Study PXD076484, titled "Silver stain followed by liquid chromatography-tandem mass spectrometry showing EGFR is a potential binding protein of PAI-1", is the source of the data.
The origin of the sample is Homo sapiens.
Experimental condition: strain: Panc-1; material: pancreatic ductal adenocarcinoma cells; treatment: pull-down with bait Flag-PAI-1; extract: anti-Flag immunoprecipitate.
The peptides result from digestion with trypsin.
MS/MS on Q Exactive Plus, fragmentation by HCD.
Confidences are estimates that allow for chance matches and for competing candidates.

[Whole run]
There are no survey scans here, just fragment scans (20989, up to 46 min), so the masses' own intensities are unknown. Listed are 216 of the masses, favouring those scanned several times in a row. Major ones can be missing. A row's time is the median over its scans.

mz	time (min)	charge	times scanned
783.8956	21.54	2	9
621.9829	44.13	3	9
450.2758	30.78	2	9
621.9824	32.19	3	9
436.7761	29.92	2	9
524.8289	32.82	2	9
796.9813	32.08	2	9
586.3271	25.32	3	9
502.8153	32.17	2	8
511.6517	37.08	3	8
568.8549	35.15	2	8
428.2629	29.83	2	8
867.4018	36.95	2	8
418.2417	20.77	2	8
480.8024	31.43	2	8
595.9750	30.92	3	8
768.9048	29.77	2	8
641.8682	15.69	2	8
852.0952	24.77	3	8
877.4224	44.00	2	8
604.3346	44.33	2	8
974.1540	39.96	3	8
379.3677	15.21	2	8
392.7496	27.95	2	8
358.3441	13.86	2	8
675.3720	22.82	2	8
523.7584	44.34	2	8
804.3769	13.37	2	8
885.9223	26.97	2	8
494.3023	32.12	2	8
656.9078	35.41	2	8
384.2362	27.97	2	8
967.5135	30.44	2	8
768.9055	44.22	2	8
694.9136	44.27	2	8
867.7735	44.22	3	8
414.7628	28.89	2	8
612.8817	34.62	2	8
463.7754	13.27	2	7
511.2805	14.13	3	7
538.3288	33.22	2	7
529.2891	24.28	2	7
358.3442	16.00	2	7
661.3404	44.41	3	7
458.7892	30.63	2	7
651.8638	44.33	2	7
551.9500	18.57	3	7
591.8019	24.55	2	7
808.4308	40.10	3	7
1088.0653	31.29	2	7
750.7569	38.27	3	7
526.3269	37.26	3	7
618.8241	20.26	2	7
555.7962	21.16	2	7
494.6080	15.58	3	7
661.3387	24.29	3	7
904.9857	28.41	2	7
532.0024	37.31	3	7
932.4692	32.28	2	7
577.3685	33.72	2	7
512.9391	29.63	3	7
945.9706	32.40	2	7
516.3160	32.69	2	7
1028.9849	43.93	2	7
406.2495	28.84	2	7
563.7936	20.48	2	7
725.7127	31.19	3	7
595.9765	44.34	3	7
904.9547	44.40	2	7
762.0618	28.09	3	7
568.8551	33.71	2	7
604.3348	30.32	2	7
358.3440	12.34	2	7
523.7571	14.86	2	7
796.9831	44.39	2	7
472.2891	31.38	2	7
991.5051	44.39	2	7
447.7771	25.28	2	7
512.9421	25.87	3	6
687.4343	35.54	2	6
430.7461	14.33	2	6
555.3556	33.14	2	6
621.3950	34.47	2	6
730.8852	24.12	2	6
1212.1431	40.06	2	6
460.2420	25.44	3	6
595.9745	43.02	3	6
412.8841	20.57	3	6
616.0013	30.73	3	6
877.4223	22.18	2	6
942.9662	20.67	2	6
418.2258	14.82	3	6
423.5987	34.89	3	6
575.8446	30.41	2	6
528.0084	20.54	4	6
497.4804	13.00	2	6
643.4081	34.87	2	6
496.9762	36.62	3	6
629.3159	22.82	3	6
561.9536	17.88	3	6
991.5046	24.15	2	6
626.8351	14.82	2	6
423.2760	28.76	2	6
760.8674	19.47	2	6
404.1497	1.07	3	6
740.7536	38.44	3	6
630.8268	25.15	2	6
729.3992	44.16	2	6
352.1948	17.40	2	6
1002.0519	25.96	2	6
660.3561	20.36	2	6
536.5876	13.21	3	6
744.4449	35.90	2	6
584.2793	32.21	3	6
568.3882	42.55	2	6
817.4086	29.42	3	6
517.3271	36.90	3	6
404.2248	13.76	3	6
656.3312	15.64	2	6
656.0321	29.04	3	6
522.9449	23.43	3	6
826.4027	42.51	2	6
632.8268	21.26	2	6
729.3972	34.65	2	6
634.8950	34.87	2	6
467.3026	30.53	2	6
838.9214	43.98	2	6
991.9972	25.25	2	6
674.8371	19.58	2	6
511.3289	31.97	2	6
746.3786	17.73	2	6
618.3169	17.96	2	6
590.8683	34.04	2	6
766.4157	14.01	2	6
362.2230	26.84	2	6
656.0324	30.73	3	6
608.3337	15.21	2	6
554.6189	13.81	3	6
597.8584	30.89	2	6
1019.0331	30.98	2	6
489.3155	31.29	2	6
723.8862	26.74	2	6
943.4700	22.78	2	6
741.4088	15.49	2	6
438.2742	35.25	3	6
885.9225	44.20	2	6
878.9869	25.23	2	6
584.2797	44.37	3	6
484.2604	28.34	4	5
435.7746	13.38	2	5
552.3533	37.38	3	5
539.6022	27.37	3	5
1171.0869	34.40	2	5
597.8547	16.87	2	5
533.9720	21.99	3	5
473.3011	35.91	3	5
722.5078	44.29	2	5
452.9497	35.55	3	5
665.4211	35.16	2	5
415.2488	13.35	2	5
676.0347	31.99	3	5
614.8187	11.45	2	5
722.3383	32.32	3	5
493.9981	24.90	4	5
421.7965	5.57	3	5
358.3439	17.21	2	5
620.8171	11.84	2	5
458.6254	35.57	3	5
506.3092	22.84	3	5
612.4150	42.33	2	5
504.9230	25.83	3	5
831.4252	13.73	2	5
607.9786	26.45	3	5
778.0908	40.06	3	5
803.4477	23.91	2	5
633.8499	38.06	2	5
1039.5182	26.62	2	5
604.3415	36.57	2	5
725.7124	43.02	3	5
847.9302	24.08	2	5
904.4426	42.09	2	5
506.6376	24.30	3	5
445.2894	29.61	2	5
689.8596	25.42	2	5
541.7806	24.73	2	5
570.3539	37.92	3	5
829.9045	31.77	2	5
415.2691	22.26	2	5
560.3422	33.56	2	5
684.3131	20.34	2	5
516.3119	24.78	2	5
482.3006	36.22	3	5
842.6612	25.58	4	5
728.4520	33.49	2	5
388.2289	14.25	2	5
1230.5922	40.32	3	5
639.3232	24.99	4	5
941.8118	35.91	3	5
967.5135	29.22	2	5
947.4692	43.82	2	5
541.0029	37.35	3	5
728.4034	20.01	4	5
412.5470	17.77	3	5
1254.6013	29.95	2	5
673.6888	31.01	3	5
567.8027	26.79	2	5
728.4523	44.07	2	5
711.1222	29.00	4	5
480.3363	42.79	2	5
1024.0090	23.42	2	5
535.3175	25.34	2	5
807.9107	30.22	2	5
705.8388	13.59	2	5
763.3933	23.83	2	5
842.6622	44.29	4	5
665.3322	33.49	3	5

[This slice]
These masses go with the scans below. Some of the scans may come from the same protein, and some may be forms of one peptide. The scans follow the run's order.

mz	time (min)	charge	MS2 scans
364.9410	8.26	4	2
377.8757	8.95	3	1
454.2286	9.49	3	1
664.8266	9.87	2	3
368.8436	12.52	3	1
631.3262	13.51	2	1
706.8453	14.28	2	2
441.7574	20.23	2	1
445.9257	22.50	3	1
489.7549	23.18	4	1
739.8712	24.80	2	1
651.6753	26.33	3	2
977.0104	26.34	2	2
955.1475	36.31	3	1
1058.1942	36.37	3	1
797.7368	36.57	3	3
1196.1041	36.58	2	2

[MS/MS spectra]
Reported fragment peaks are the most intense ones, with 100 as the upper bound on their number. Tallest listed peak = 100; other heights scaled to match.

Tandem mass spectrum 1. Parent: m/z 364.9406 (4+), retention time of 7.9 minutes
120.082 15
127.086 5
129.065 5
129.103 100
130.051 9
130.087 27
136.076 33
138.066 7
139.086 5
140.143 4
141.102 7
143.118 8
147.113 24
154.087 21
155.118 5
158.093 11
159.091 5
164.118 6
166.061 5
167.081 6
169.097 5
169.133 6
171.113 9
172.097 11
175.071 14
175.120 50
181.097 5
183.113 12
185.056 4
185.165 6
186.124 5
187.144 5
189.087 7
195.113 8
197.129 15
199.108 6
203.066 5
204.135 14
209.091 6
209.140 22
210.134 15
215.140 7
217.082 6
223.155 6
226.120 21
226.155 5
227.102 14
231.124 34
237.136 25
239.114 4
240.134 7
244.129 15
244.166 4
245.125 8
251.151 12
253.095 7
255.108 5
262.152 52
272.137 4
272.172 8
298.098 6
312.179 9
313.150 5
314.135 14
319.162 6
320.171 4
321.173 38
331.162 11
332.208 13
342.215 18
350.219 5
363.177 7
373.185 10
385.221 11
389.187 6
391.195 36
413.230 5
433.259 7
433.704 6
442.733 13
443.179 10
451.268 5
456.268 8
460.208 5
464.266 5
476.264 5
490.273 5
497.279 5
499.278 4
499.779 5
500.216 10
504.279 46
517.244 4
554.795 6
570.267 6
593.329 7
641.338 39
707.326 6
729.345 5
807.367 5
Sequences that fit:
  KDSELDKHLESR (confident)
Protein: Protein phosphatase 1B (PPM1B, O75688)
Ion assignments:
- 158.093: y1-NH3
- 175.120: y1
- 226.120: b2-H2O
- 227.102: b2-NH3
- 244.129: b2
- 245.125: y2-NH3
- 262.152: y2
- 313.150: b3-H2O
- 314.135: b3-NH3
- 321.173: y5^2
- 331.162: b3
- 373.185: y3-H2O
- 385.221: y6^2
- 391.195: y3
- 442.733: y7^2
- 443.179: b4-NH3
- 460.208: b4
- 490.273: y8-H2O^2
- 499.278: y8^2
- 499.779: y8^2+i
- 504.279: y4
- 554.795: y9-H2O^2
- 641.338: y5

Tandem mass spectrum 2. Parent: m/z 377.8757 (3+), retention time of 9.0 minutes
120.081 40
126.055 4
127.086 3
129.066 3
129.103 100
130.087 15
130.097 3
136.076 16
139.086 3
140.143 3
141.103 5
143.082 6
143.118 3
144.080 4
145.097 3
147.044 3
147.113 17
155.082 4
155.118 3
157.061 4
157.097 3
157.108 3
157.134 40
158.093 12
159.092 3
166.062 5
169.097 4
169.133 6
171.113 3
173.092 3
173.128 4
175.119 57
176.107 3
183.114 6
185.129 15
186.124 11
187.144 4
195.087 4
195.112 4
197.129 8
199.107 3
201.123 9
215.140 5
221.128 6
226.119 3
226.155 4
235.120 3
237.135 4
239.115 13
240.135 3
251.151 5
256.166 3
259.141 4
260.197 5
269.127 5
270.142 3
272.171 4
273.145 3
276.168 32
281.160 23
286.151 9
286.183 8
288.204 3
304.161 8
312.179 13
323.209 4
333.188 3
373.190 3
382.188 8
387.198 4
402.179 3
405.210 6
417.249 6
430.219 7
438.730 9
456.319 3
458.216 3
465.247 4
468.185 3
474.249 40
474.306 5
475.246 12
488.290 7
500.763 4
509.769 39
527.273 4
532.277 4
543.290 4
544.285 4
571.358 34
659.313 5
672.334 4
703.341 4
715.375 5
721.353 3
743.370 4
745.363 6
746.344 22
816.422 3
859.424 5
Sequences that fit:
  LAALSDRETR (confident)
Protein: Phosphatidylinositol-3,5-bisphosphate 3-phosphatase MTMR14 (MTMR14, Q8NCE2)
Ion assignments:
- 157.108: y1-H2O
- 157.134: a2
- 158.093: y1-NH3
- 175.119: y1
- 185.129: b2
- 256.166: b3
- 259.141: y2-NH3
- 276.168: y2
- 281.160: y4^2
- 382.188: y6^2
- 387.198: y3-H2O
- 405.210: y3
- 430.219: y7-NH3^2
- 438.730: y7^2
- 465.247: y8-H2O^2
- 474.249: y8^2
- 500.763: y9-H2O^2
- 509.769: y9^2
- 544.285: y4-NH3
- 659.313: y5-NH3
- 745.363: y6-H2O
- 746.344: y6-NH3
- 859.424: y7-NH3

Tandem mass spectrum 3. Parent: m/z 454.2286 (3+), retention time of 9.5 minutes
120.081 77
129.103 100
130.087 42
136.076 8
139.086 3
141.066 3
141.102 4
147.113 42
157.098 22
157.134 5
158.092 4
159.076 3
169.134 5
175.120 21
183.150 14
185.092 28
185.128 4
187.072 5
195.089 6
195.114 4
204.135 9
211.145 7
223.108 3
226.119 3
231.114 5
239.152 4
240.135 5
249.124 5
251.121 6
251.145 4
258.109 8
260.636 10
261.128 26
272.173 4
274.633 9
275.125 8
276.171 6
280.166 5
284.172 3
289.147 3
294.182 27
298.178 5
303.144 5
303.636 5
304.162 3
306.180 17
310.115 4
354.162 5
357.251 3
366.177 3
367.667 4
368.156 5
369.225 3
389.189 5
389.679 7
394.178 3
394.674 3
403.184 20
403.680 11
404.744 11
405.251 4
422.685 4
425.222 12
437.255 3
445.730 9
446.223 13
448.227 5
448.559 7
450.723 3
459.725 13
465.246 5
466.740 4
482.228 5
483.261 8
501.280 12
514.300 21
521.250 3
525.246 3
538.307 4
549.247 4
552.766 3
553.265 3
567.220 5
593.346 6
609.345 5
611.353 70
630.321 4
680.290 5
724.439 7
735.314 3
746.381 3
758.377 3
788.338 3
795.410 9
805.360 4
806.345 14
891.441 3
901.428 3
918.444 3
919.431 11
Sequences that fit:
  QKDGHGEAIMFK (confident)
Protein: Protein-arginine deiminase type-2 (PADI2, Q9Y2J8)
Ion assignments:
- 120.081: F immonium
- 129.103: y1-H2O
- 130.087: y1-NH3
- 147.113: y1
- 239.152: b2-H2O
- 240.135: b2-NH3
- 258.109: internal GEA
- 274.633: b5-H2O^2
- 275.125: b5-NH3^2
- 276.171: y2-H2O
- 294.182: y2
- 303.144: b6-H2O^2
- 303.636: b6-NH3^2
- 310.115: internal DGH
- 367.667: b7-H2O^2
- 368.156: b7-NH3^2
- 403.184: b8-H2O^2
- 403.680: b8-NH3^2
- 425.222: y3
- 448.227: precursor-H2O^3
- 448.559: precursor-H2O^3+i
- 459.725: b9-H2O^2
- 466.740: y8^2
- 525.246: b10-H2O^2
- 538.307: y4
- 549.247: b5-NH3
- 552.766: y10^2
- 553.265: y10^2+i
- 609.345: y5
- 735.314: b7-NH3
- 795.410: y7
- 805.360: b8-H2O
- 806.345: b8-NH3
- 918.444: b9-H2O
- 919.431: b9-NH3

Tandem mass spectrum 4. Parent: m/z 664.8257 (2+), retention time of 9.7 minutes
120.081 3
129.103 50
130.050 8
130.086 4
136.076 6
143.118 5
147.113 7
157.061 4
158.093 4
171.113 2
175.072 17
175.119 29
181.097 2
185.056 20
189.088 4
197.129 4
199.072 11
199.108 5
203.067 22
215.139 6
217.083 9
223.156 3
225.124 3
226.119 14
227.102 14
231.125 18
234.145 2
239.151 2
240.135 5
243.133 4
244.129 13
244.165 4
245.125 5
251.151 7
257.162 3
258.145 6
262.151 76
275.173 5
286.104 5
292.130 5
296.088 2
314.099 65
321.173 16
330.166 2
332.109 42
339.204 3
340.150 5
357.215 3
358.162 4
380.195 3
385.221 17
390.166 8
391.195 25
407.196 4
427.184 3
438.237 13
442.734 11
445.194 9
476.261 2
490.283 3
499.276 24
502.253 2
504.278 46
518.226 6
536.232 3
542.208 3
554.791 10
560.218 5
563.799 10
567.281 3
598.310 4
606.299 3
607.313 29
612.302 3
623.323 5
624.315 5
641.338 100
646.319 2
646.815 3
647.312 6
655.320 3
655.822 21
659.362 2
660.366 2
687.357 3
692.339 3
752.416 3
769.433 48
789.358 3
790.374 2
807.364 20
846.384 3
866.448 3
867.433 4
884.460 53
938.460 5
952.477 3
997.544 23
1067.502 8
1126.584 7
Against scan 1, this peptide measures about 128.10 Da lighter. Recurring here: scan 1's y2, y3, y4, y5, y5^2, y6^2, y7^2 and y8^2. Shifted by that mass: that scan's b3 to 203.067 (b2 here), b4 to 332.109 (b3 here).
Sequences that fit:
  DSELDKHLESR (confident)
Protein: Protein phosphatase 1B (PPM1B, O75688)
Ion assignments:
- 158.093: y1-NH3
- 175.072: a2
- 175.119: y1
- 185.056: b2-H2O
- 189.088: internal SE-CO
- 199.072: internal SE-H2O
- 203.067: b2
- 215.139: internal EL-CO
- 217.083: internal SE
- 223.156: internal HL-CO
- 225.124: internal EL-H2O
- 243.133: internal EL
- 244.129: internal DK
- 245.125: y2-NH3
- 251.151: internal HL
- 262.151: y2
- 314.099: b3-H2O
- 321.173: y5^2
- 330.166: internal SEL
- 332.109: b3
- 340.150: internal ELD-H2O
- 357.215: internal LDK
- 358.162: internal ELD
- 380.195: internal HLE
- 385.221: y6^2
- 391.195: y3
- 427.184: b4-H2O
- 442.734: y7^2
- 445.194: b4
- 499.276: y8^2
- 504.278: y4
- 542.208: b5-H2O
- 554.791: y9-H2O^2
- 560.218: b5
- 563.799: y9^2
- 598.310: y10-H2O^2
- 607.313: y10^2
- 623.323: y5-H2O
- 624.315: y5-NH3
- 641.338: y5
- 655.822: precursor-H2O^2
- 769.433: y6
- 807.364: b7-H2O
- 866.448: y7-H2O
- 867.433: y7-NH3
- 884.460: y7
- 938.460: b8
- 997.544: y8
- 1067.502: b9
- 1126.584: y9

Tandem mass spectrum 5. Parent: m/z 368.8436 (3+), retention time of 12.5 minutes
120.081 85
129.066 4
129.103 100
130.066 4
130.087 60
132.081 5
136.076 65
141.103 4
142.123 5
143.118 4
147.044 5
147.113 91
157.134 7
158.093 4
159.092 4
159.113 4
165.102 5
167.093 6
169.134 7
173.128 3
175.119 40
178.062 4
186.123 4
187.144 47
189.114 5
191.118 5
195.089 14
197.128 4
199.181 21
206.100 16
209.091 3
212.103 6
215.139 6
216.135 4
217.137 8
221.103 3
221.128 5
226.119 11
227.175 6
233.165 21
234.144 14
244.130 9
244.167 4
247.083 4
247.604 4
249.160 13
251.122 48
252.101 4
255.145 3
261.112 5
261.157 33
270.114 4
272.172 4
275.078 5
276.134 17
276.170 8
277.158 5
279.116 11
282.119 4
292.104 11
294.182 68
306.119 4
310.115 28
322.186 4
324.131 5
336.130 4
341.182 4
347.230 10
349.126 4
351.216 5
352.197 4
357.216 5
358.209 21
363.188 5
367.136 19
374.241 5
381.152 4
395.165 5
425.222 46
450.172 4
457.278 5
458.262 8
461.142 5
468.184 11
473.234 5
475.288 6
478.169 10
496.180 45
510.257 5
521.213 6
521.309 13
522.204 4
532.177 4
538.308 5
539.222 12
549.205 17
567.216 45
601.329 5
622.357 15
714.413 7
Compared with scan 3, this peptide measures about 256.15 Da lighter. The peaks in common include scan 3's y1, y2, y3 and y4.
Sequences that fit:
  DGHGEAIMFK (confident)
Protein: Protein-arginine deiminase type-2 (PADI2, Q9Y2J8)
Ion assignments:
- 120.081: F immonium
- 129.103: y1-H2O
- 130.087: y1-NH3
- 147.113: y1
- 276.170: y2-H2O
- 277.158: y2-NH3
- 282.119: a3
- 292.104: b3-H2O
- 294.182: y2
- 306.119: internal HGE-H2O
- 310.115: b3
- 324.131: internal HGE
- 349.126: b4-H2O
- 367.136: b4
- 381.152: internal GHGE
- 395.165: internal HGEA
- 425.222: y3
- 468.184: a5
- 478.169: b5-H2O
- 496.180: b5
- 538.308: y4
- 539.222: a6
- 549.205: b6-H2O
- 567.216: b6
Further peaks fit a co-eluting peptide: YLILKDPNK (3+), giving y2 261.157, y3 358.209, y4 473.234, y5 601.329, y6 714.413

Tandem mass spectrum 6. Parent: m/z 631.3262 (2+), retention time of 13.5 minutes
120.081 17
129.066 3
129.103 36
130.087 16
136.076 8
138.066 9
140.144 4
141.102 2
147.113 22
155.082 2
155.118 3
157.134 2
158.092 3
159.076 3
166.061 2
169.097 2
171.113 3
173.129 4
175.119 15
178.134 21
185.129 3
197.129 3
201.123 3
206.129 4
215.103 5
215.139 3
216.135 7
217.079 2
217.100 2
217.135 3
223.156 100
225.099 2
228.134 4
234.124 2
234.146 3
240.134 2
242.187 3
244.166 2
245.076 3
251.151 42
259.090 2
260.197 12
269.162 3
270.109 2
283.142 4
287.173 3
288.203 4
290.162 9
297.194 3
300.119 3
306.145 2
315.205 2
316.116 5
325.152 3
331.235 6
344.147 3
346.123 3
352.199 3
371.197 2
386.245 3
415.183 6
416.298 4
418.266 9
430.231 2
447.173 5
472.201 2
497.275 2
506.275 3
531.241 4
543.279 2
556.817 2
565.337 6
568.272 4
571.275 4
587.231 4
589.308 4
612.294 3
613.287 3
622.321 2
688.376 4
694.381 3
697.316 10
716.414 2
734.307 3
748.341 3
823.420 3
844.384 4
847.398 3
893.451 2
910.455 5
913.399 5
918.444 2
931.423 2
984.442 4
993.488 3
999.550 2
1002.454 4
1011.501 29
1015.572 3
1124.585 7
Sequences that fit:
  HITSEEFSALK (confident)
Protein: Phosphatidylinositol-3,5-bisphosphate 3-phosphatase MTMR14 (MTMR14, Q8NCE2)
Ion assignments:
- 120.081: F immonium
- 129.103: y1-H2O
- 130.087: y1-NH3
- 147.113: y1
- 157.134: internal AL-CO
- 159.076: internal SA
- 185.129: internal AL
- 197.129: internal IT-H2O
- 215.139: internal IT
- 223.156: a2
- 242.187: y2-H2O
- 251.151: b2
- 260.197: y2
- 306.145: internal FSA
- 331.235: y3
- 346.123: internal SEE
- 352.199: b3
- 418.266: y4
- 447.173: internal TSEE
- 565.337: y5
- 568.272: b5
- 622.321: precursor-H2O^2
- 694.381: y6
- 697.316: b6
- 823.420: y7
- 844.384: b7
- 910.455: y8
- 913.399: b8-H2O
- 931.423: b8
- 984.442: b9-H2O
- 993.488: y9-H2O
- 1002.454: b9
- 1011.501: y9
- 1124.585: y10

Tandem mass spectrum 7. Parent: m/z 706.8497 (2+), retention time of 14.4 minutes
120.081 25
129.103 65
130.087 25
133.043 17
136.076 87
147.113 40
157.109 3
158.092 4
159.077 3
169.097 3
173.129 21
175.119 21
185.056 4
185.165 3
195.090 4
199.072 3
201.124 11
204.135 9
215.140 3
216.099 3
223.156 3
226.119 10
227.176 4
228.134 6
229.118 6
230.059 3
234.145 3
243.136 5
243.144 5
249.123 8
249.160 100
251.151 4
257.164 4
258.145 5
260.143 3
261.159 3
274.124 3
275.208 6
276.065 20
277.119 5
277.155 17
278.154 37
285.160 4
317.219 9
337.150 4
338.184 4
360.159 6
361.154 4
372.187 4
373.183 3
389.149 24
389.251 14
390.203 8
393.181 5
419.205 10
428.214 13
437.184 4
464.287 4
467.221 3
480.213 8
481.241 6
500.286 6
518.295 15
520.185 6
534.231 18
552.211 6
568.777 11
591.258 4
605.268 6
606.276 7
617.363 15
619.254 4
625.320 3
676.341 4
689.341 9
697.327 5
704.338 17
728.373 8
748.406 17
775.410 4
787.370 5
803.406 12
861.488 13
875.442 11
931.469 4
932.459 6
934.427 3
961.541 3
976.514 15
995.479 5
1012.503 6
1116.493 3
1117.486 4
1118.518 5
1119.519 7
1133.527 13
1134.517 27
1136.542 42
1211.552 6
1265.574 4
Sequences that fit:
  YIC(cam)DLMVENKK (confident)
Protein: Phosphatidylinositol-3,5-bisphosphate 3-phosphatase MTMR14 (MTMR14, Q8NCE2)
Ion assignments:
- 129.103: y1-H2O
- 130.087: y1-NH3
- 133.043: C(cam) immonium
- 136.076: Y immonium
- 147.113: y1
- 201.124: internal DL-CO
- 229.118: internal DL
- 243.144: internal NK
- 249.160: a2
- 274.124: internal IC(cam)
- 275.208: y2
- 276.065: internal C(cam)D
- 277.155: b2
- 360.159: internal DLM
- 372.187: internal ENK
- 389.149: internal IC(cam)D
- 389.251: y3
- 437.184: b3
- 500.286: y4-H2O
- 518.295: y4
- 552.211: b4
- 568.777: y9^2
- 617.363: y5
- 625.320: y10^2
- 748.406: y6
- 861.488: y7
- 976.514: y8
- 1119.519: y9-NH3
- 1136.542: y9
Further peaks fit a co-eluting peptide: RFDDAVVQSDMK (2+), giving y2 278.154, y3 393.181, b3 419.205, y4 480.213, b4 534.231, b5 605.268, b6 704.338, b7 803.406, b8 931.469, b10 1133.527

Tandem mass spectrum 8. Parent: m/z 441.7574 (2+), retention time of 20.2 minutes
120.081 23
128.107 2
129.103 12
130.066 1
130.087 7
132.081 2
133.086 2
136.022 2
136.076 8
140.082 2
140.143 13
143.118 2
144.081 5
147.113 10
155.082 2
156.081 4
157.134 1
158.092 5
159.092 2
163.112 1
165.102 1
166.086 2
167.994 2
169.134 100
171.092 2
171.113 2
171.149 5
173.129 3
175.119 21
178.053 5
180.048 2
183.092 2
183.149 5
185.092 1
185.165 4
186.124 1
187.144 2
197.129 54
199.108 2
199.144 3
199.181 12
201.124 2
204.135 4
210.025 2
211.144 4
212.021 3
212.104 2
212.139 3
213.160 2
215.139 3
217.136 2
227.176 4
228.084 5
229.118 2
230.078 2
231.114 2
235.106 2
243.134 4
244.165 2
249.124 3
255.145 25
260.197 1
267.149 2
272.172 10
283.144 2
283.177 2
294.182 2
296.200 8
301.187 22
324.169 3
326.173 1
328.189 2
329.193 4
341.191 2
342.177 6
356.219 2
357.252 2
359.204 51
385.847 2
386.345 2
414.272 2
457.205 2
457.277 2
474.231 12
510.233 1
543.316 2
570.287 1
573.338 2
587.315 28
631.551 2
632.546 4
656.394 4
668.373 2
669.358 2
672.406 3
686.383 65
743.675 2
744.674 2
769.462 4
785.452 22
Sequences that fit:
  PVVLDSPR (confident)
Protein: Protein-arginine deiminase type-2 (PADI2, Q9Y2J8)
Ion assignments:
- 158.092: y1-NH3
- 169.134: a2
- 171.149: internal VV-CO
- 175.119: y1
- 185.092: internal SP
- 185.165: internal VL-CO
- 197.129: b2
- 199.144: internal VV
- 201.124: internal LD-CO
- 213.160: internal VL
- 229.118: internal LD
- 255.145: y2-NH3
- 272.172: y2
- 296.200: b3
- 328.189: internal VLD
- 341.191: y3-H2O
- 342.177: y3-NH3
- 359.204: y3
- 457.205: y4-NH3
- 474.231: y4
- 570.287: y5-NH3
- 587.315: y5
- 668.373: y6-H2O
- 669.358: y6-NH3
- 686.383: y6
- 785.452: y7

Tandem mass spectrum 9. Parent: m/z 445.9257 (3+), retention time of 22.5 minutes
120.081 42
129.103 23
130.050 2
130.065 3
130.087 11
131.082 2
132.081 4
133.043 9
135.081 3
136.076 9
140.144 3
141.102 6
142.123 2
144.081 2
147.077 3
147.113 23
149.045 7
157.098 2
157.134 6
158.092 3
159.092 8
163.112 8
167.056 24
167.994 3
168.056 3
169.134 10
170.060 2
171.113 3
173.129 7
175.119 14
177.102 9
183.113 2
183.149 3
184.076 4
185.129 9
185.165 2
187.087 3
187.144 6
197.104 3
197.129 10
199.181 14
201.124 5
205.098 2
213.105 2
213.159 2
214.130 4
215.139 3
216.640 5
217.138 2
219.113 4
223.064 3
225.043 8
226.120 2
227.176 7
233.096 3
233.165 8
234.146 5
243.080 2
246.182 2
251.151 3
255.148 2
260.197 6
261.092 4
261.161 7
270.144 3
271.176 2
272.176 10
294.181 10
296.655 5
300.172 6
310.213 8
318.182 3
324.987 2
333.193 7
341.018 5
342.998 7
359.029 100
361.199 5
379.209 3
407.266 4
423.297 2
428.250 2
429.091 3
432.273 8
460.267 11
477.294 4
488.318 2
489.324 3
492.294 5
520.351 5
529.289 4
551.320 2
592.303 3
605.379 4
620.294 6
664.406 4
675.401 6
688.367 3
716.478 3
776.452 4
Sequences that fit:
  GRFVC(cam)PVILFK (confident)
Protein: Phosphatidylinositol-3,5-bisphosphate 3-phosphatase MTMR14 (MTMR14, Q8NCE2)
Ion assignments:
- 120.081: F immonium
- 129.103: y1-H2O
- 130.087: y1-NH3
- 133.043: C(cam) immonium
- 147.113: y1
- 197.104: b2-NH3
- 214.130: b2
- 294.181: y2
- 310.213: y5^2
- 361.199: b3
- 407.266: y3
- 423.297: internal PVIL
- 432.273: a4
- 460.267: b4
- 520.351: y4
- 592.303: a5
- 620.294: b5
- 716.478: y6

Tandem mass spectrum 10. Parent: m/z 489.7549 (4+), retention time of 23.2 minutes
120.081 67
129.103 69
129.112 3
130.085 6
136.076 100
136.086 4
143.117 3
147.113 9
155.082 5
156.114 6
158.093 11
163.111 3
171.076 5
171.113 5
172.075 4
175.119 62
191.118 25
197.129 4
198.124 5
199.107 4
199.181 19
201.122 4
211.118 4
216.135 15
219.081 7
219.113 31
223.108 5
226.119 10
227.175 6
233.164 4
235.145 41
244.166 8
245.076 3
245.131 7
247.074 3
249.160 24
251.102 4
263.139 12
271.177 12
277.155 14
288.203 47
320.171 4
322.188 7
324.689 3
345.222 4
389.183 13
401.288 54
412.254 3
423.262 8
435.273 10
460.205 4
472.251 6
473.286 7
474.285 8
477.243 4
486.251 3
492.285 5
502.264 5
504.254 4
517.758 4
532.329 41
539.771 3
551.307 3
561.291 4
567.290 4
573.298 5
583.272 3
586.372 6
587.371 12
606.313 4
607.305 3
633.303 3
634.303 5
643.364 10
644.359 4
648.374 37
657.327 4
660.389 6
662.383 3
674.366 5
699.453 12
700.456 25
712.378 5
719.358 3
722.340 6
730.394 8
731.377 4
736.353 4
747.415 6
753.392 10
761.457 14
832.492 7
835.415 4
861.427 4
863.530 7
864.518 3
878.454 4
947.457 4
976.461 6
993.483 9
Sequences that fit:
  VYSKEDLKDMSQMILR (confident)
Protein: Protein-arginine deiminase type-2 (PADI2, Q9Y2J8)
Ion assignments:
- 136.076: Y immonium
- 158.093: y1-NH3
- 175.119: y1
- 198.124: internal SK-H2O
- 199.181: internal IL-CO
- 216.135: internal SK
- 219.081: internal MS
- 223.108: internal YS-CO
- 227.175: internal IL
- 235.145: a2
- 245.076: internal ED
- 245.131: b2-H2O
- 247.074: internal DM
- 251.102: internal YS
- 263.139: b2
- 271.177: y2-NH3
- 288.203: y2
- 322.188: y5-NH3^2
- 401.288: y3
- 460.205: internal SKED
- 532.329: y4
- 539.771: b9^2
- 561.291: y9^2
- 607.305: b5
- 643.364: y5-NH3
- 660.389: y5
- 722.340: b6
- 730.394: y6-NH3
- 747.415: y6
- 835.415: b7
- 861.427: y7-NH3
- 878.454: y7
- 976.461: y8-NH3
- 993.483: y8
Further peaks fit a co-eluting peptide: FALPQYLK (2+), giving y1 147.113, b2 219.113, y3 423.262, y5 648.374, y6 761.457, y7 832.492

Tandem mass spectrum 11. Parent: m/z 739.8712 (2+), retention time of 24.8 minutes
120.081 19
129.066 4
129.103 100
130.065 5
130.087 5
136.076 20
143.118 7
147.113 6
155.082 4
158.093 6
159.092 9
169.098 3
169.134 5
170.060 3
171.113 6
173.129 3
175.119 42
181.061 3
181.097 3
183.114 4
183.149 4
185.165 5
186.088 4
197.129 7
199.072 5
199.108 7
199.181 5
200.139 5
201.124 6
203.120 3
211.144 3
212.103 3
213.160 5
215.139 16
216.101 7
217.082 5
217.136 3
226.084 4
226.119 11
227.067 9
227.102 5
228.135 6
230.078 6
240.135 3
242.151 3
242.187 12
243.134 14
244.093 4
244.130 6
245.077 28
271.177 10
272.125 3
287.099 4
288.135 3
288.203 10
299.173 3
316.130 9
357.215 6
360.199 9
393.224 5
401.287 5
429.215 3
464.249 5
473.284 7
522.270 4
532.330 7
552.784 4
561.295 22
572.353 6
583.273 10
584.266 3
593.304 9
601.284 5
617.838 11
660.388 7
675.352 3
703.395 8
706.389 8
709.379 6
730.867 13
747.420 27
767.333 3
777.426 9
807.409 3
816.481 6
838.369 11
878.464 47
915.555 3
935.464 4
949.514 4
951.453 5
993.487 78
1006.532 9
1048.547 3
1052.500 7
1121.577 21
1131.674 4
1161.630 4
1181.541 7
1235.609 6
Relative to scan 10, the neutral mass is about 477.26 Da lighter. The peaks in common include that scan's y2, y3, y4, y5, y6, y7, y8 and y9^2. Shifted by that mass: scan 10's b6 to 245.077 (b2 here).
Sequences that fit:
  EDLKDMSQMILR (confident)
Protein: Protein-arginine deiminase type-2 (PADI2, Q9Y2J8)
Ion assignments:
- 158.093: y1-NH3
- 175.119: y1
- 216.101: internal SQ
- 217.082: a2
- 227.067: b2-H2O
- 242.187: internal LK
- 244.130: internal KD
- 245.077: b2
- 271.177: y2-NH3
- 288.203: y2
- 357.215: internal DLK
- 401.287: y3
- 532.330: y4
- 552.784: y9-NH3^2
- 561.295: y9^2
- 583.273: b5-H2O
- 601.284: b5
- 617.838: y10^2
- 660.388: y5
- 675.352: y11^2
- 730.867: precursor-H2O^2
- 747.420: y6
- 878.464: y7
- 993.487: y8
- 1121.577: y9

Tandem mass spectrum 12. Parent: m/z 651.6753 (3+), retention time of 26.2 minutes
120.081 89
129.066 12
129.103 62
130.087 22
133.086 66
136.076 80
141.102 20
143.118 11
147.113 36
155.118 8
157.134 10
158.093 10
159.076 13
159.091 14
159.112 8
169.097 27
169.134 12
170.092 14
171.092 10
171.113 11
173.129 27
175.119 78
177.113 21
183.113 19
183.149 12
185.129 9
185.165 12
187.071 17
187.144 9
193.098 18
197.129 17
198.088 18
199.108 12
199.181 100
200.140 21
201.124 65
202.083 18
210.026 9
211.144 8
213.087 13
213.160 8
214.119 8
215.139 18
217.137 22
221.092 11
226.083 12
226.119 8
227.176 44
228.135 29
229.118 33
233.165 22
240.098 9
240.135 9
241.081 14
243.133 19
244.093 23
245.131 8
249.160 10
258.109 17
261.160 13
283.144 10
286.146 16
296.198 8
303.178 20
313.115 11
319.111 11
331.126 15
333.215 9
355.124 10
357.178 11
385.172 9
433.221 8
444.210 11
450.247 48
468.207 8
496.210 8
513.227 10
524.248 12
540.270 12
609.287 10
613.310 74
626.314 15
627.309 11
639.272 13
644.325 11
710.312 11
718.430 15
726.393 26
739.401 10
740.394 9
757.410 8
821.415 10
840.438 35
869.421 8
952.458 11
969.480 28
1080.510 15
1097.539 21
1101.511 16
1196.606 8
Sequences that fit:
  ILSNESLVQENLYFQR (confident)
Protein: Protein-arginine deiminase type-2 (PADI2, Q9Y2J8)
Ion assignments:
- 120.081: F immonium
- 136.076: Y immonium
- 158.093: y1-NH3
- 175.119: y1
- 199.181: a2
- 227.176: b2
- 296.198: b3-H2O
- 303.178: y2
- 313.115: internal SNE-H2O
- 331.126: internal SNE
- 357.178: internal VQE
- 433.221: y3-NH3
- 444.210: internal LSNE
- 450.247: y3
- 540.270: b5-NH3
- 613.310: y4
- 626.314: b6-H2O
- 644.325: b6
- 726.393: y5
- 739.401: b7-H2O
- 757.410: b7
- 840.438: y6
- 952.458: y7-NH3
- 969.480: y7
- 1080.510: y8-NH3
- 1097.539: y8
- 1196.606: y9

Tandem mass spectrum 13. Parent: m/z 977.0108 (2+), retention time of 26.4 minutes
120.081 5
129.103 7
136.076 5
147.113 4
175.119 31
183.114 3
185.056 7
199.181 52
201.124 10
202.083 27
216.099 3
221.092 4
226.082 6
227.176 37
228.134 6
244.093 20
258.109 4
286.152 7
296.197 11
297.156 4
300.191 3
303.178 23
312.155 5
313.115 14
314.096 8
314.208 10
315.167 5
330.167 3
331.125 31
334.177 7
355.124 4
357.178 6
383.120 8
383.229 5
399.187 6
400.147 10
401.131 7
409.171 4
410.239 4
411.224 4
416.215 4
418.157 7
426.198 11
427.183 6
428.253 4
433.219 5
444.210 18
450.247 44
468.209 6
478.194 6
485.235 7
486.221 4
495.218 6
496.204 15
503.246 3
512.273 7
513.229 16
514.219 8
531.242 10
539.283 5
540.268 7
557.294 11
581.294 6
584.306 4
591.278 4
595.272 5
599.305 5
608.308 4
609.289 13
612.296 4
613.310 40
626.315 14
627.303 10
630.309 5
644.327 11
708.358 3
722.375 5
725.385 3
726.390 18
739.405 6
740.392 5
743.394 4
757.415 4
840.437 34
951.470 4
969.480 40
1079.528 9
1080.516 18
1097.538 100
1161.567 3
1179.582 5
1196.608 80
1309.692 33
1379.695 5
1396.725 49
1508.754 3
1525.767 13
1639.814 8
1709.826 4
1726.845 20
Same neutral mass as scan 12, in a different charge state and at about the same time. Shared peaks include that scan's y2, y3, y4, y5, y6, y7, y8 and y9.
Sequences that fit:
  ILSNESLVQENLYFQR (confident)
Protein: Protein-arginine deiminase type-2 (PADI2, Q9Y2J8)
Ion assignments:
- 120.081: F immonium
- 136.076: Y immonium
- 175.119: y1
- 183.114: internal LS-H2O
- 199.181: a2
- 201.124: internal LS
- 202.083: internal SN
- 216.099: internal NE-CO
- 226.082: internal NE-H2O
- 227.176: b2
- 228.134: internal VQ
- 244.093: internal NE
- 258.109: internal QE
- 286.152: y2-NH3
- 296.197: b3-H2O
- 297.156: internal LSN-H2O
- 300.191: internal SLV
- 303.178: y2
- 312.155: internal ESL-H2O
- 313.115: internal SNE-H2O
- 314.208: b3
- 315.167: internal LSN
- 330.167: internal ESL
- 331.125: internal SNE
- 357.178: internal VQE
- 410.239: b4-H2O
- 411.224: b4-NH3
- 418.157: internal SNES
- 428.253: b4
- 433.219: y3-NH3
- 444.210: internal LSNE
- 450.247: y3
- 485.235: internal QENL
- 539.283: b5-H2O
- 540.268: b5-NH3
- 557.294: b5
- 613.310: y4
- 626.315: b6-H2O
- 627.303: b6-NH3
- 644.327: b6
- 726.390: y5
- 739.405: b7-H2O
- 757.415: b7
- 840.437: y6
- 951.470: y7-H2O
- 969.480: y7
- 1079.528: y8-H2O
- 1080.516: y8-NH3
- 1097.538: y8
- 1179.582: y9-NH3
- 1196.608: y9
- 1309.692: y10
- 1379.695: y11-NH3
- 1396.725: y11
- 1508.754: y12-NH3
- 1525.767: y12
- 1639.814: y13
- 1709.826: y14-NH3
- 1726.845: y14

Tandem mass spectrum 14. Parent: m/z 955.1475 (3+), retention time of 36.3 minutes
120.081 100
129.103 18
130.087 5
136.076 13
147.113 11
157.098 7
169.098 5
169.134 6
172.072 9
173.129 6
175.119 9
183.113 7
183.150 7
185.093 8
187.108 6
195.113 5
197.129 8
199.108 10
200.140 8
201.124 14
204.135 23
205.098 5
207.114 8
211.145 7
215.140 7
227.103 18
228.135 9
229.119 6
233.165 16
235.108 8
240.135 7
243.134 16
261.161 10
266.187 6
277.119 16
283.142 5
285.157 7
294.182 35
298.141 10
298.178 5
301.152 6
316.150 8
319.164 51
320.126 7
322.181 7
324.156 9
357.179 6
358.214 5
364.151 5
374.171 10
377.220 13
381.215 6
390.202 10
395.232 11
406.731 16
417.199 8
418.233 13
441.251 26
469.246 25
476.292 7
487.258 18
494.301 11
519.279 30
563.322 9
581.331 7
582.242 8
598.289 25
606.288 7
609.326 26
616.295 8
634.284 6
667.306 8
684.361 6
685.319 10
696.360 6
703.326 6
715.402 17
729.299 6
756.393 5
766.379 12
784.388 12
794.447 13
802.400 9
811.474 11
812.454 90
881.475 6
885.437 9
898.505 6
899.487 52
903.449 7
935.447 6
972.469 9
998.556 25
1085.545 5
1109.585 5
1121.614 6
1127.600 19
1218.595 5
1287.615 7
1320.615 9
Sequences that fit:
  EPLFESVTSLDSFGNLEVSPPVTVN(deam)GK (confident)
Protein: Protein-arginine deiminase type-2 (PADI2, Q9Y2J8)
Ion assignments:
- 120.081: F immonium
- 129.103: y1-H2O
- 130.087: y1-NH3
- 147.113: y1
- 157.098: internal SP-CO
- 169.134: internal PV-CO
- 172.072: internal GN
- 173.129: internal VT-CO
- 183.113: internal VT-H2O
- 183.150: internal PL-CO
- 185.093: internal SP
- 187.108: y2-NH3
- 195.113: internal PP
- 197.129: internal PV
- 199.108: a2
- 200.140: internal NL-CO
- 201.124: internal VT
- 204.135: y2
- 205.098: internal FG
- 207.114: internal SF-CO
- 211.145: internal PL
- 215.140: internal LE-CO
- 227.103: b2
- 228.135: internal NL
- 229.119: internal LD
- 233.165: internal LF-CO
- 235.108: internal SF
- 243.134: internal LE
- 261.161: internal LF
- 277.119: internal FE
- 285.157: internal GNL
- 294.182: internal PPV
- 298.141: internal ESV-H2O
- 298.178: internal PVT
- 301.152: y3-H2O
- 316.150: internal ESV
- 319.164: y3
- 322.181: b3-H2O
- 357.179: internal NLE
- 358.214: internal PLF
- 364.151: internal FES
- 381.215: internal VSPP
- 390.202: internal LFE
- 395.232: internal PPVT
- 406.731: y8^2
- 417.199: internal ESVT
- 418.233: y4
- 469.246: b4-H2O
- 487.258: b4
- 494.301: internal PPVTV
- 519.279: y5
- 598.289: b5-H2O
- 609.326: internal PPVTVN(deam)
- 616.295: b5
- 685.319: b6-H2O
- 703.326: b6
- 715.402: y7
- 784.388: b7-H2O
- 794.447: y8-H2O
- 802.400: b7
- 812.454: y8
- 881.475: y9-H2O
- 885.437: b8-H2O
- 899.487: y9
- 903.449: b8
- 972.469: b9-H2O
- 998.556: y10
- 1109.585: y11-H2O
- 1127.600: y11
- 1218.595: b11
- 1287.615: b12-H2O

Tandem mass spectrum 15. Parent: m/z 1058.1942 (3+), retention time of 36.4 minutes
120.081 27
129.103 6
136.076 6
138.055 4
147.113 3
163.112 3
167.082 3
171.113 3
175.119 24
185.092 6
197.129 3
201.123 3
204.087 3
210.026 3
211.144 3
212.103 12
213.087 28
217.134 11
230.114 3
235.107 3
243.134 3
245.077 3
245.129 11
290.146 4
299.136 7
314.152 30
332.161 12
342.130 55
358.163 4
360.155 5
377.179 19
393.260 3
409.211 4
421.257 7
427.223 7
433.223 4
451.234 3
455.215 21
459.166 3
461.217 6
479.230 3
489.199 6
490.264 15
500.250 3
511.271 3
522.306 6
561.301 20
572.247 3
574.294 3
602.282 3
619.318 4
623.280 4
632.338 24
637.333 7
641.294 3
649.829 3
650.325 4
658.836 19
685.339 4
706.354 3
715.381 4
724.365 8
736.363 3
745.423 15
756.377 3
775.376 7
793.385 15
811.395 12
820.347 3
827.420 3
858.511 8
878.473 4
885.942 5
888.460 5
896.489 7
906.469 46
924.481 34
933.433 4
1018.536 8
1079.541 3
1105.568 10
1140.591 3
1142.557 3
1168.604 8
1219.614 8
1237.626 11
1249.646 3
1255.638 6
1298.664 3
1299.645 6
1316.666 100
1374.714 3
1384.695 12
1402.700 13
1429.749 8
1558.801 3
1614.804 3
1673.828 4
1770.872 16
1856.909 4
Sequences that fit:
  AVLHTDSSLPFSFPDELPNSC(cam)LLAALSDR (confident)
Protein: Phosphatidylinositol-3,5-bisphosphate 3-phosphatase MTMR14 (MTMR14, Q8NCE2)
Ion assignments:
- 120.081: F immonium
- 171.113: b2
- 175.119: y1
- 185.092: internal PD-CO
- 201.123: internal SL
- 211.144: internal LP
- 212.103: internal PN
- 213.087: internal PD
- 217.134: internal PF-CO
- 235.107: internal FS
- 243.134: internal EL
- 245.077: internal DE
- 245.129: internal PF
- 290.146: y2
- 299.136: internal PNS
- 314.152: internal PFS-H2O
- 332.161: internal PFS
- 342.130: internal PDE
- 358.163: internal DEL
- 360.155: y3-NH3
- 377.179: y3
- 393.260: a4
- 421.257: b4
- 455.215: internal PDEL
- 459.166: internal PNSC(cam)
- 479.230: internal PFSF
- 489.199: internal FPDE
- 490.264: y4
- 511.271: b10^2
- 522.306: b5
- 561.301: y5
- 572.247: internal PNSC(cam)L
- 619.318: b6-H2O
- 632.338: y6
- 637.333: b6
- 649.829: y12-H2O^2
- 650.325: y12-NH3^2
- 658.836: y12^2
- 685.339: internal PNSC(cam)LL
- 706.354: b7-H2O
- 715.381: y13^2
- 724.365: b7
- 745.423: y7
- 793.385: b8-H2O
- 811.395: b8
- 858.511: y8
- 885.942: y16^2
- 896.489: a9
- 906.469: b9-H2O
- 924.481: b9
- 1018.536: y9
- 1105.568: y10
- 1168.604: b11
- 1219.614: y11
- 1237.626: b12-H2O
- 1255.638: b12
- 1298.664: y12-H2O
- 1299.645: y12-NH3
- 1316.666: y12
- 1374.714: a13
- 1384.695: b13-H2O
- 1402.700: b13
- 1429.749: y13
- 1558.801: y14
- 1673.828: y15
- 1770.872: y16
- 1856.909: b17

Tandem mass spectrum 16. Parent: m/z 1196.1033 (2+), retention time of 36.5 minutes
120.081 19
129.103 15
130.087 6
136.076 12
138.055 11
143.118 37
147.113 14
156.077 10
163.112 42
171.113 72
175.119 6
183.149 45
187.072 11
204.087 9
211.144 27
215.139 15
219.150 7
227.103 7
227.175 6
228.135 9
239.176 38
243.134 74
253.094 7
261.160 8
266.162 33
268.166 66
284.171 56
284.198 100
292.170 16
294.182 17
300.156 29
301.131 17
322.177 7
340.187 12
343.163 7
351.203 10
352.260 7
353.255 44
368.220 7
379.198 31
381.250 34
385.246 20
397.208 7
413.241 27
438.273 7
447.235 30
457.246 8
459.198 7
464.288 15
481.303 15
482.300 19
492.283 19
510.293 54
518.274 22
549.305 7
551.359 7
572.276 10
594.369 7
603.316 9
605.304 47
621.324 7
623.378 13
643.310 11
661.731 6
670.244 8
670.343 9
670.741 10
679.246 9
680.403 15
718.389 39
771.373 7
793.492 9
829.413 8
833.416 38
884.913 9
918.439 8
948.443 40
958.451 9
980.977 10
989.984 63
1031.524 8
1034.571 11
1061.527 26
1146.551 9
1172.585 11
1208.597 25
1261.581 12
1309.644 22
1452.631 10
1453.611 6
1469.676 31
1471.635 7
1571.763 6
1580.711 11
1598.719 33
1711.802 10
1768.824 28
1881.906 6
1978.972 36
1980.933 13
Sequences that fit:
  GLLEPLGLEC(cam)TFIDDISAYHK (confident)
Protein: Protein-arginine deiminase type-2 (PADI2, Q9Y2J8)
Ion assignments:
- 120.081: F immonium
- 129.103: y1-H2O
- 130.087: y1-NH3
- 136.076: Y immonium
- 143.118: a2
- 147.113: y1
- 171.113: b2
- 183.149: internal PL-CO
- 211.144: internal PL
- 215.139: internal LE-CO
- 227.103: internal EP
- 227.175: internal LL
- 243.134: internal LE
- 261.160: internal FI
- 266.162: y2-H2O
- 268.166: internal PLG
- 284.171: y2
- 284.198: b3
- 300.156: internal GLE
- 301.131: internal YH
- 322.177: internal LEP-H2O
- 340.187: internal LEP
- 381.250: internal PLGL
- 385.246: a4
- 397.208: internal EPLG
- 413.241: b4
- 447.235: y3
- 459.198: internal SAYH
- 482.300: a5
- 492.283: b5-H2O
- 510.293: b5
- 518.274: y4
- 605.304: y5
- 623.378: b6
- 680.403: b7
- 718.389: y6
- 833.416: y7
- 884.913: y15^2
- 948.443: y8
- 980.977: y17-H2O^2
- 989.984: y17^2
- 1061.527: y9
- 1208.597: y10
- 1309.644: y11
- 1469.676: y12
- 1580.711: y13-H2O
- 1598.719: y13
- 1711.802: y14
- 1768.824: y15
- 1881.906: y16
- 1978.972: y17

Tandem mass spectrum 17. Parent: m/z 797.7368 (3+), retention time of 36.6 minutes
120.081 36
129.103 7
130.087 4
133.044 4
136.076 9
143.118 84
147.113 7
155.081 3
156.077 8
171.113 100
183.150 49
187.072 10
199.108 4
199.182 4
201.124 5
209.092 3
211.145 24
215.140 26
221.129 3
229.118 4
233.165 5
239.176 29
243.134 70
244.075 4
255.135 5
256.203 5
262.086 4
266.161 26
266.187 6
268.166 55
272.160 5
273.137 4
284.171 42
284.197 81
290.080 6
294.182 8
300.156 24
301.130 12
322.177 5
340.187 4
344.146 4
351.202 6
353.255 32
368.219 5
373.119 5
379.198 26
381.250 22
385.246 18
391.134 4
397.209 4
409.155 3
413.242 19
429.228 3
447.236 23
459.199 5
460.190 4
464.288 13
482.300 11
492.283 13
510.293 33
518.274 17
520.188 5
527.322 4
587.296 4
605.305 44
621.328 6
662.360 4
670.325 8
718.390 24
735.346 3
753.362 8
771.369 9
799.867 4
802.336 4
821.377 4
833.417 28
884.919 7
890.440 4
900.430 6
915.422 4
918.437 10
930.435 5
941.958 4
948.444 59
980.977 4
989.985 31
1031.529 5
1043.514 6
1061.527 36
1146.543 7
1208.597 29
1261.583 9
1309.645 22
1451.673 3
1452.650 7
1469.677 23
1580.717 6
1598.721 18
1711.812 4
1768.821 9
The same neutral mass as scan 16, at another charge and at about the same time. The peaks in common include scan 16's y10, y11, y12, y13, y14, y15, y15^2 and y17^2.
Sequences that fit:
  GLLEPLGLEC(cam)TFIDDISAYHK (confident)
Protein: Protein-arginine deiminase type-2 (PADI2, Q9Y2J8)
Ion assignments:
- 120.081: F immonium
- 129.103: y1-H2O
- 130.087: y1-NH3
- 133.044: C(cam) immonium
- 136.076: Y immonium
- 143.118: a2
- 147.113: y1
- 171.113: b2
- 183.150: internal PL-CO
- 201.124: internal IS
- 211.145: internal PL
- 215.140: internal LE-CO
- 229.118: internal ID
- 243.134: internal LE
- 244.075: internal C(cam)T-H2O
- 256.203: a3
- 262.086: internal C(cam)T
- 266.161: y2-H2O
- 266.187: b3-H2O
- 268.166: internal PLG
- 272.160: internal ISA
- 273.137: internal YH-CO
- 284.171: y2
- 284.197: b3
- 290.080: internal EC(cam)
- 300.156: internal GLE
- 301.130: internal YH
- 322.177: internal LEP-H2O
- 340.187: internal LEP
- 344.146: internal IDD
- 381.250: internal PLGL
- 385.246: a4
- 397.209: internal EPLG
- 409.155: internal C(cam)TF
- 413.242: b4
- 429.228: y3-H2O
- 447.236: y3
- 459.199: internal SAYH
- 460.190: internal GLEC(cam)
- 482.300: a5
- 492.283: b5-H2O
- 510.293: b5
- 518.274: y4
- 587.296: y5-H2O
- 605.305: y5
- 670.325: internal PLGLEC(cam)
- 718.390: y6
- 735.346: y12^2
- 799.867: y13^2
- 833.417: y7
- 884.919: y15^2
- 930.435: y8-H2O
- 948.444: y8
- 980.977: y17-H2O^2
- 989.985: y17^2
- 1043.514: y9-H2O
- 1061.527: y9
- 1208.597: y10
- 1309.645: y11
- 1451.673: y12-H2O
- 1452.650: y12-NH3
- 1469.677: y12
- 1580.717: y13-H2O
- 1598.721: y13
- 1711.812: y14
- 1768.821: y15

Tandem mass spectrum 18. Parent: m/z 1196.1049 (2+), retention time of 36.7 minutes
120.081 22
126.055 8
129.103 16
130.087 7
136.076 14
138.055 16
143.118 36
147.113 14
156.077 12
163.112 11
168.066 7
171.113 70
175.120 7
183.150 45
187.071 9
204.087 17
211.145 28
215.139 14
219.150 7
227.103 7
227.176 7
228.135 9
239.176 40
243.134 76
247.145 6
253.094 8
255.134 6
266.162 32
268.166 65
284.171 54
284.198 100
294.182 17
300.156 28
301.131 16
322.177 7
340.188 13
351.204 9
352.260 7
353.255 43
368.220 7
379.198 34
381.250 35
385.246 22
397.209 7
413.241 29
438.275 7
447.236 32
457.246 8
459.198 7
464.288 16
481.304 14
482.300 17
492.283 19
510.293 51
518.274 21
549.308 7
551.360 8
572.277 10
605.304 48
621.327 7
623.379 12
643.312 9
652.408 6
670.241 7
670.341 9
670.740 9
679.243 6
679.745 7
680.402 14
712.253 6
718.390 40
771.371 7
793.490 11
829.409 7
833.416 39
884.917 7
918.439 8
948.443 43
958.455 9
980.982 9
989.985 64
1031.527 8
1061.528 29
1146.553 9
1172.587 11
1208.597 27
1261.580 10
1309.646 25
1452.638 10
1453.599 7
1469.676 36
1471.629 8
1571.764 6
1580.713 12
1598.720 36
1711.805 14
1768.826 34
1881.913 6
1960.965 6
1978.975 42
Same precursor as scan 16 and at about the same time. The peaks in common include scan 16's y12, y13, y14, y15, y15^2, y16, y17 and y17^2.
Sequences that fit:
  GLLEPLGLEC(cam)TFIDDISAYHK (confident)
Protein: Protein-arginine deiminase type-2 (PADI2, Q9Y2J8)
Ion assignments:
- 120.081: F immonium
- 129.103: y1-H2O
- 130.087: y1-NH3
- 136.076: Y immonium
- 143.118: a2
- 147.113: y1
- 171.113: b2
- 183.150: internal PL-CO
- 211.145: internal PL
- 215.139: internal LE-CO
- 227.103: internal EP
- 227.176: internal LL
- 243.134: internal LE
- 266.162: y2-H2O
- 268.166: internal PLG
- 284.171: y2
- 284.198: b3
- 300.156: internal GLE
- 301.131: internal YH
- 322.177: internal LEP-H2O
- 340.188: internal LEP
- 381.250: internal PLGL
- 385.246: a4
- 397.209: internal EPLG
- 413.241: b4
- 447.236: y3
- 459.198: internal SAYH
- 482.300: a5
- 492.283: b5-H2O
- 510.293: b5
- 518.274: y4
- 605.304: y5
- 623.379: b6
- 652.408: a7
- 680.402: b7
- 718.390: y6
- 793.490: b8
- 833.416: y7
- 884.917: y15^2
- 948.443: y8
- 980.982: y17-H2O^2
- 989.985: y17^2
- 1061.528: y9
- 1208.597: y10
- 1309.646: y11
- 1452.638: y12-NH3
- 1469.676: y12
- 1580.713: y13-H2O
- 1598.720: y13
- 1711.805: y14
- 1768.826: y15
- 1881.913: y16
- 1960.965: y17-H2O
- 1978.975: y17

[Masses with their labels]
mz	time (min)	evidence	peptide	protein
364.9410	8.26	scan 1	KDSELDKHLESR	PPM1B
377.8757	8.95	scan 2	LAALSDRETR	MTMR14
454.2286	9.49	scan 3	QKDGHGEAIMFK	PADI2
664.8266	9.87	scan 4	DSELDKHLESR	PPM1B
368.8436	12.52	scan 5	DGHGEAIMFK	PADI2
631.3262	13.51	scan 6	HITSEEFSALK	MTMR14
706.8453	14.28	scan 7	YIC(cam)DLMVENKK	MTMR14
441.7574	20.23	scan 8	PVVLDSPR	PADI2
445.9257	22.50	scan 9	GRFVC(cam)PVILFK	MTMR14
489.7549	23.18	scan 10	VYSKEDLKDMSQMILR	PADI2
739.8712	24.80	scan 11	EDLKDMSQMILR	PADI2
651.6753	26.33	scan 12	ILSNESLVQENLYFQR	PADI2
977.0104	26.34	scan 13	ILSNESLVQENLYFQR	PADI2
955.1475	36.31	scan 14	EPLFESVTSLDSFGNLEVSPPVTVN(deam)GK	PADI2
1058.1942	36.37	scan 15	AVLHTDSSLPFSFPDELPNSC(cam)LLAALSDR	MTMR14
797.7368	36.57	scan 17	GLLEPLGLEC(cam)TFIDDISAYHK	PADI2
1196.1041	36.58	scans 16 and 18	GLLEPLGLEC(cam)TFIDDISAYHK	PADI2

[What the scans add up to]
- Scans 1 and 4: 2 peptides of Protein phosphatase 1B (PPM1B, O75688). These scans cover residues 308-319 of its 479 residues.
- Scans 2, 6, 7, 9 and 15: 5 peptides of Phosphatidylinositol-3,5-bisphosphate 3-phosphatase MTMR14 (MTMR14, Q8NCE2). These scans cover residues 127-137, 210-220, 399-409 and 569-600 of its 650 residues.
- Scans 3, 5, 8, 10, 11, 12, 13, 14, 16, 17 and 18: 8 peptides of Protein-arginine deiminase type-2 (PADI2, Q9Y2J8). These scans cover residues 172-187, 366-373, 396-422, 505-516, 531-546 and 620-640 of its 665 residues.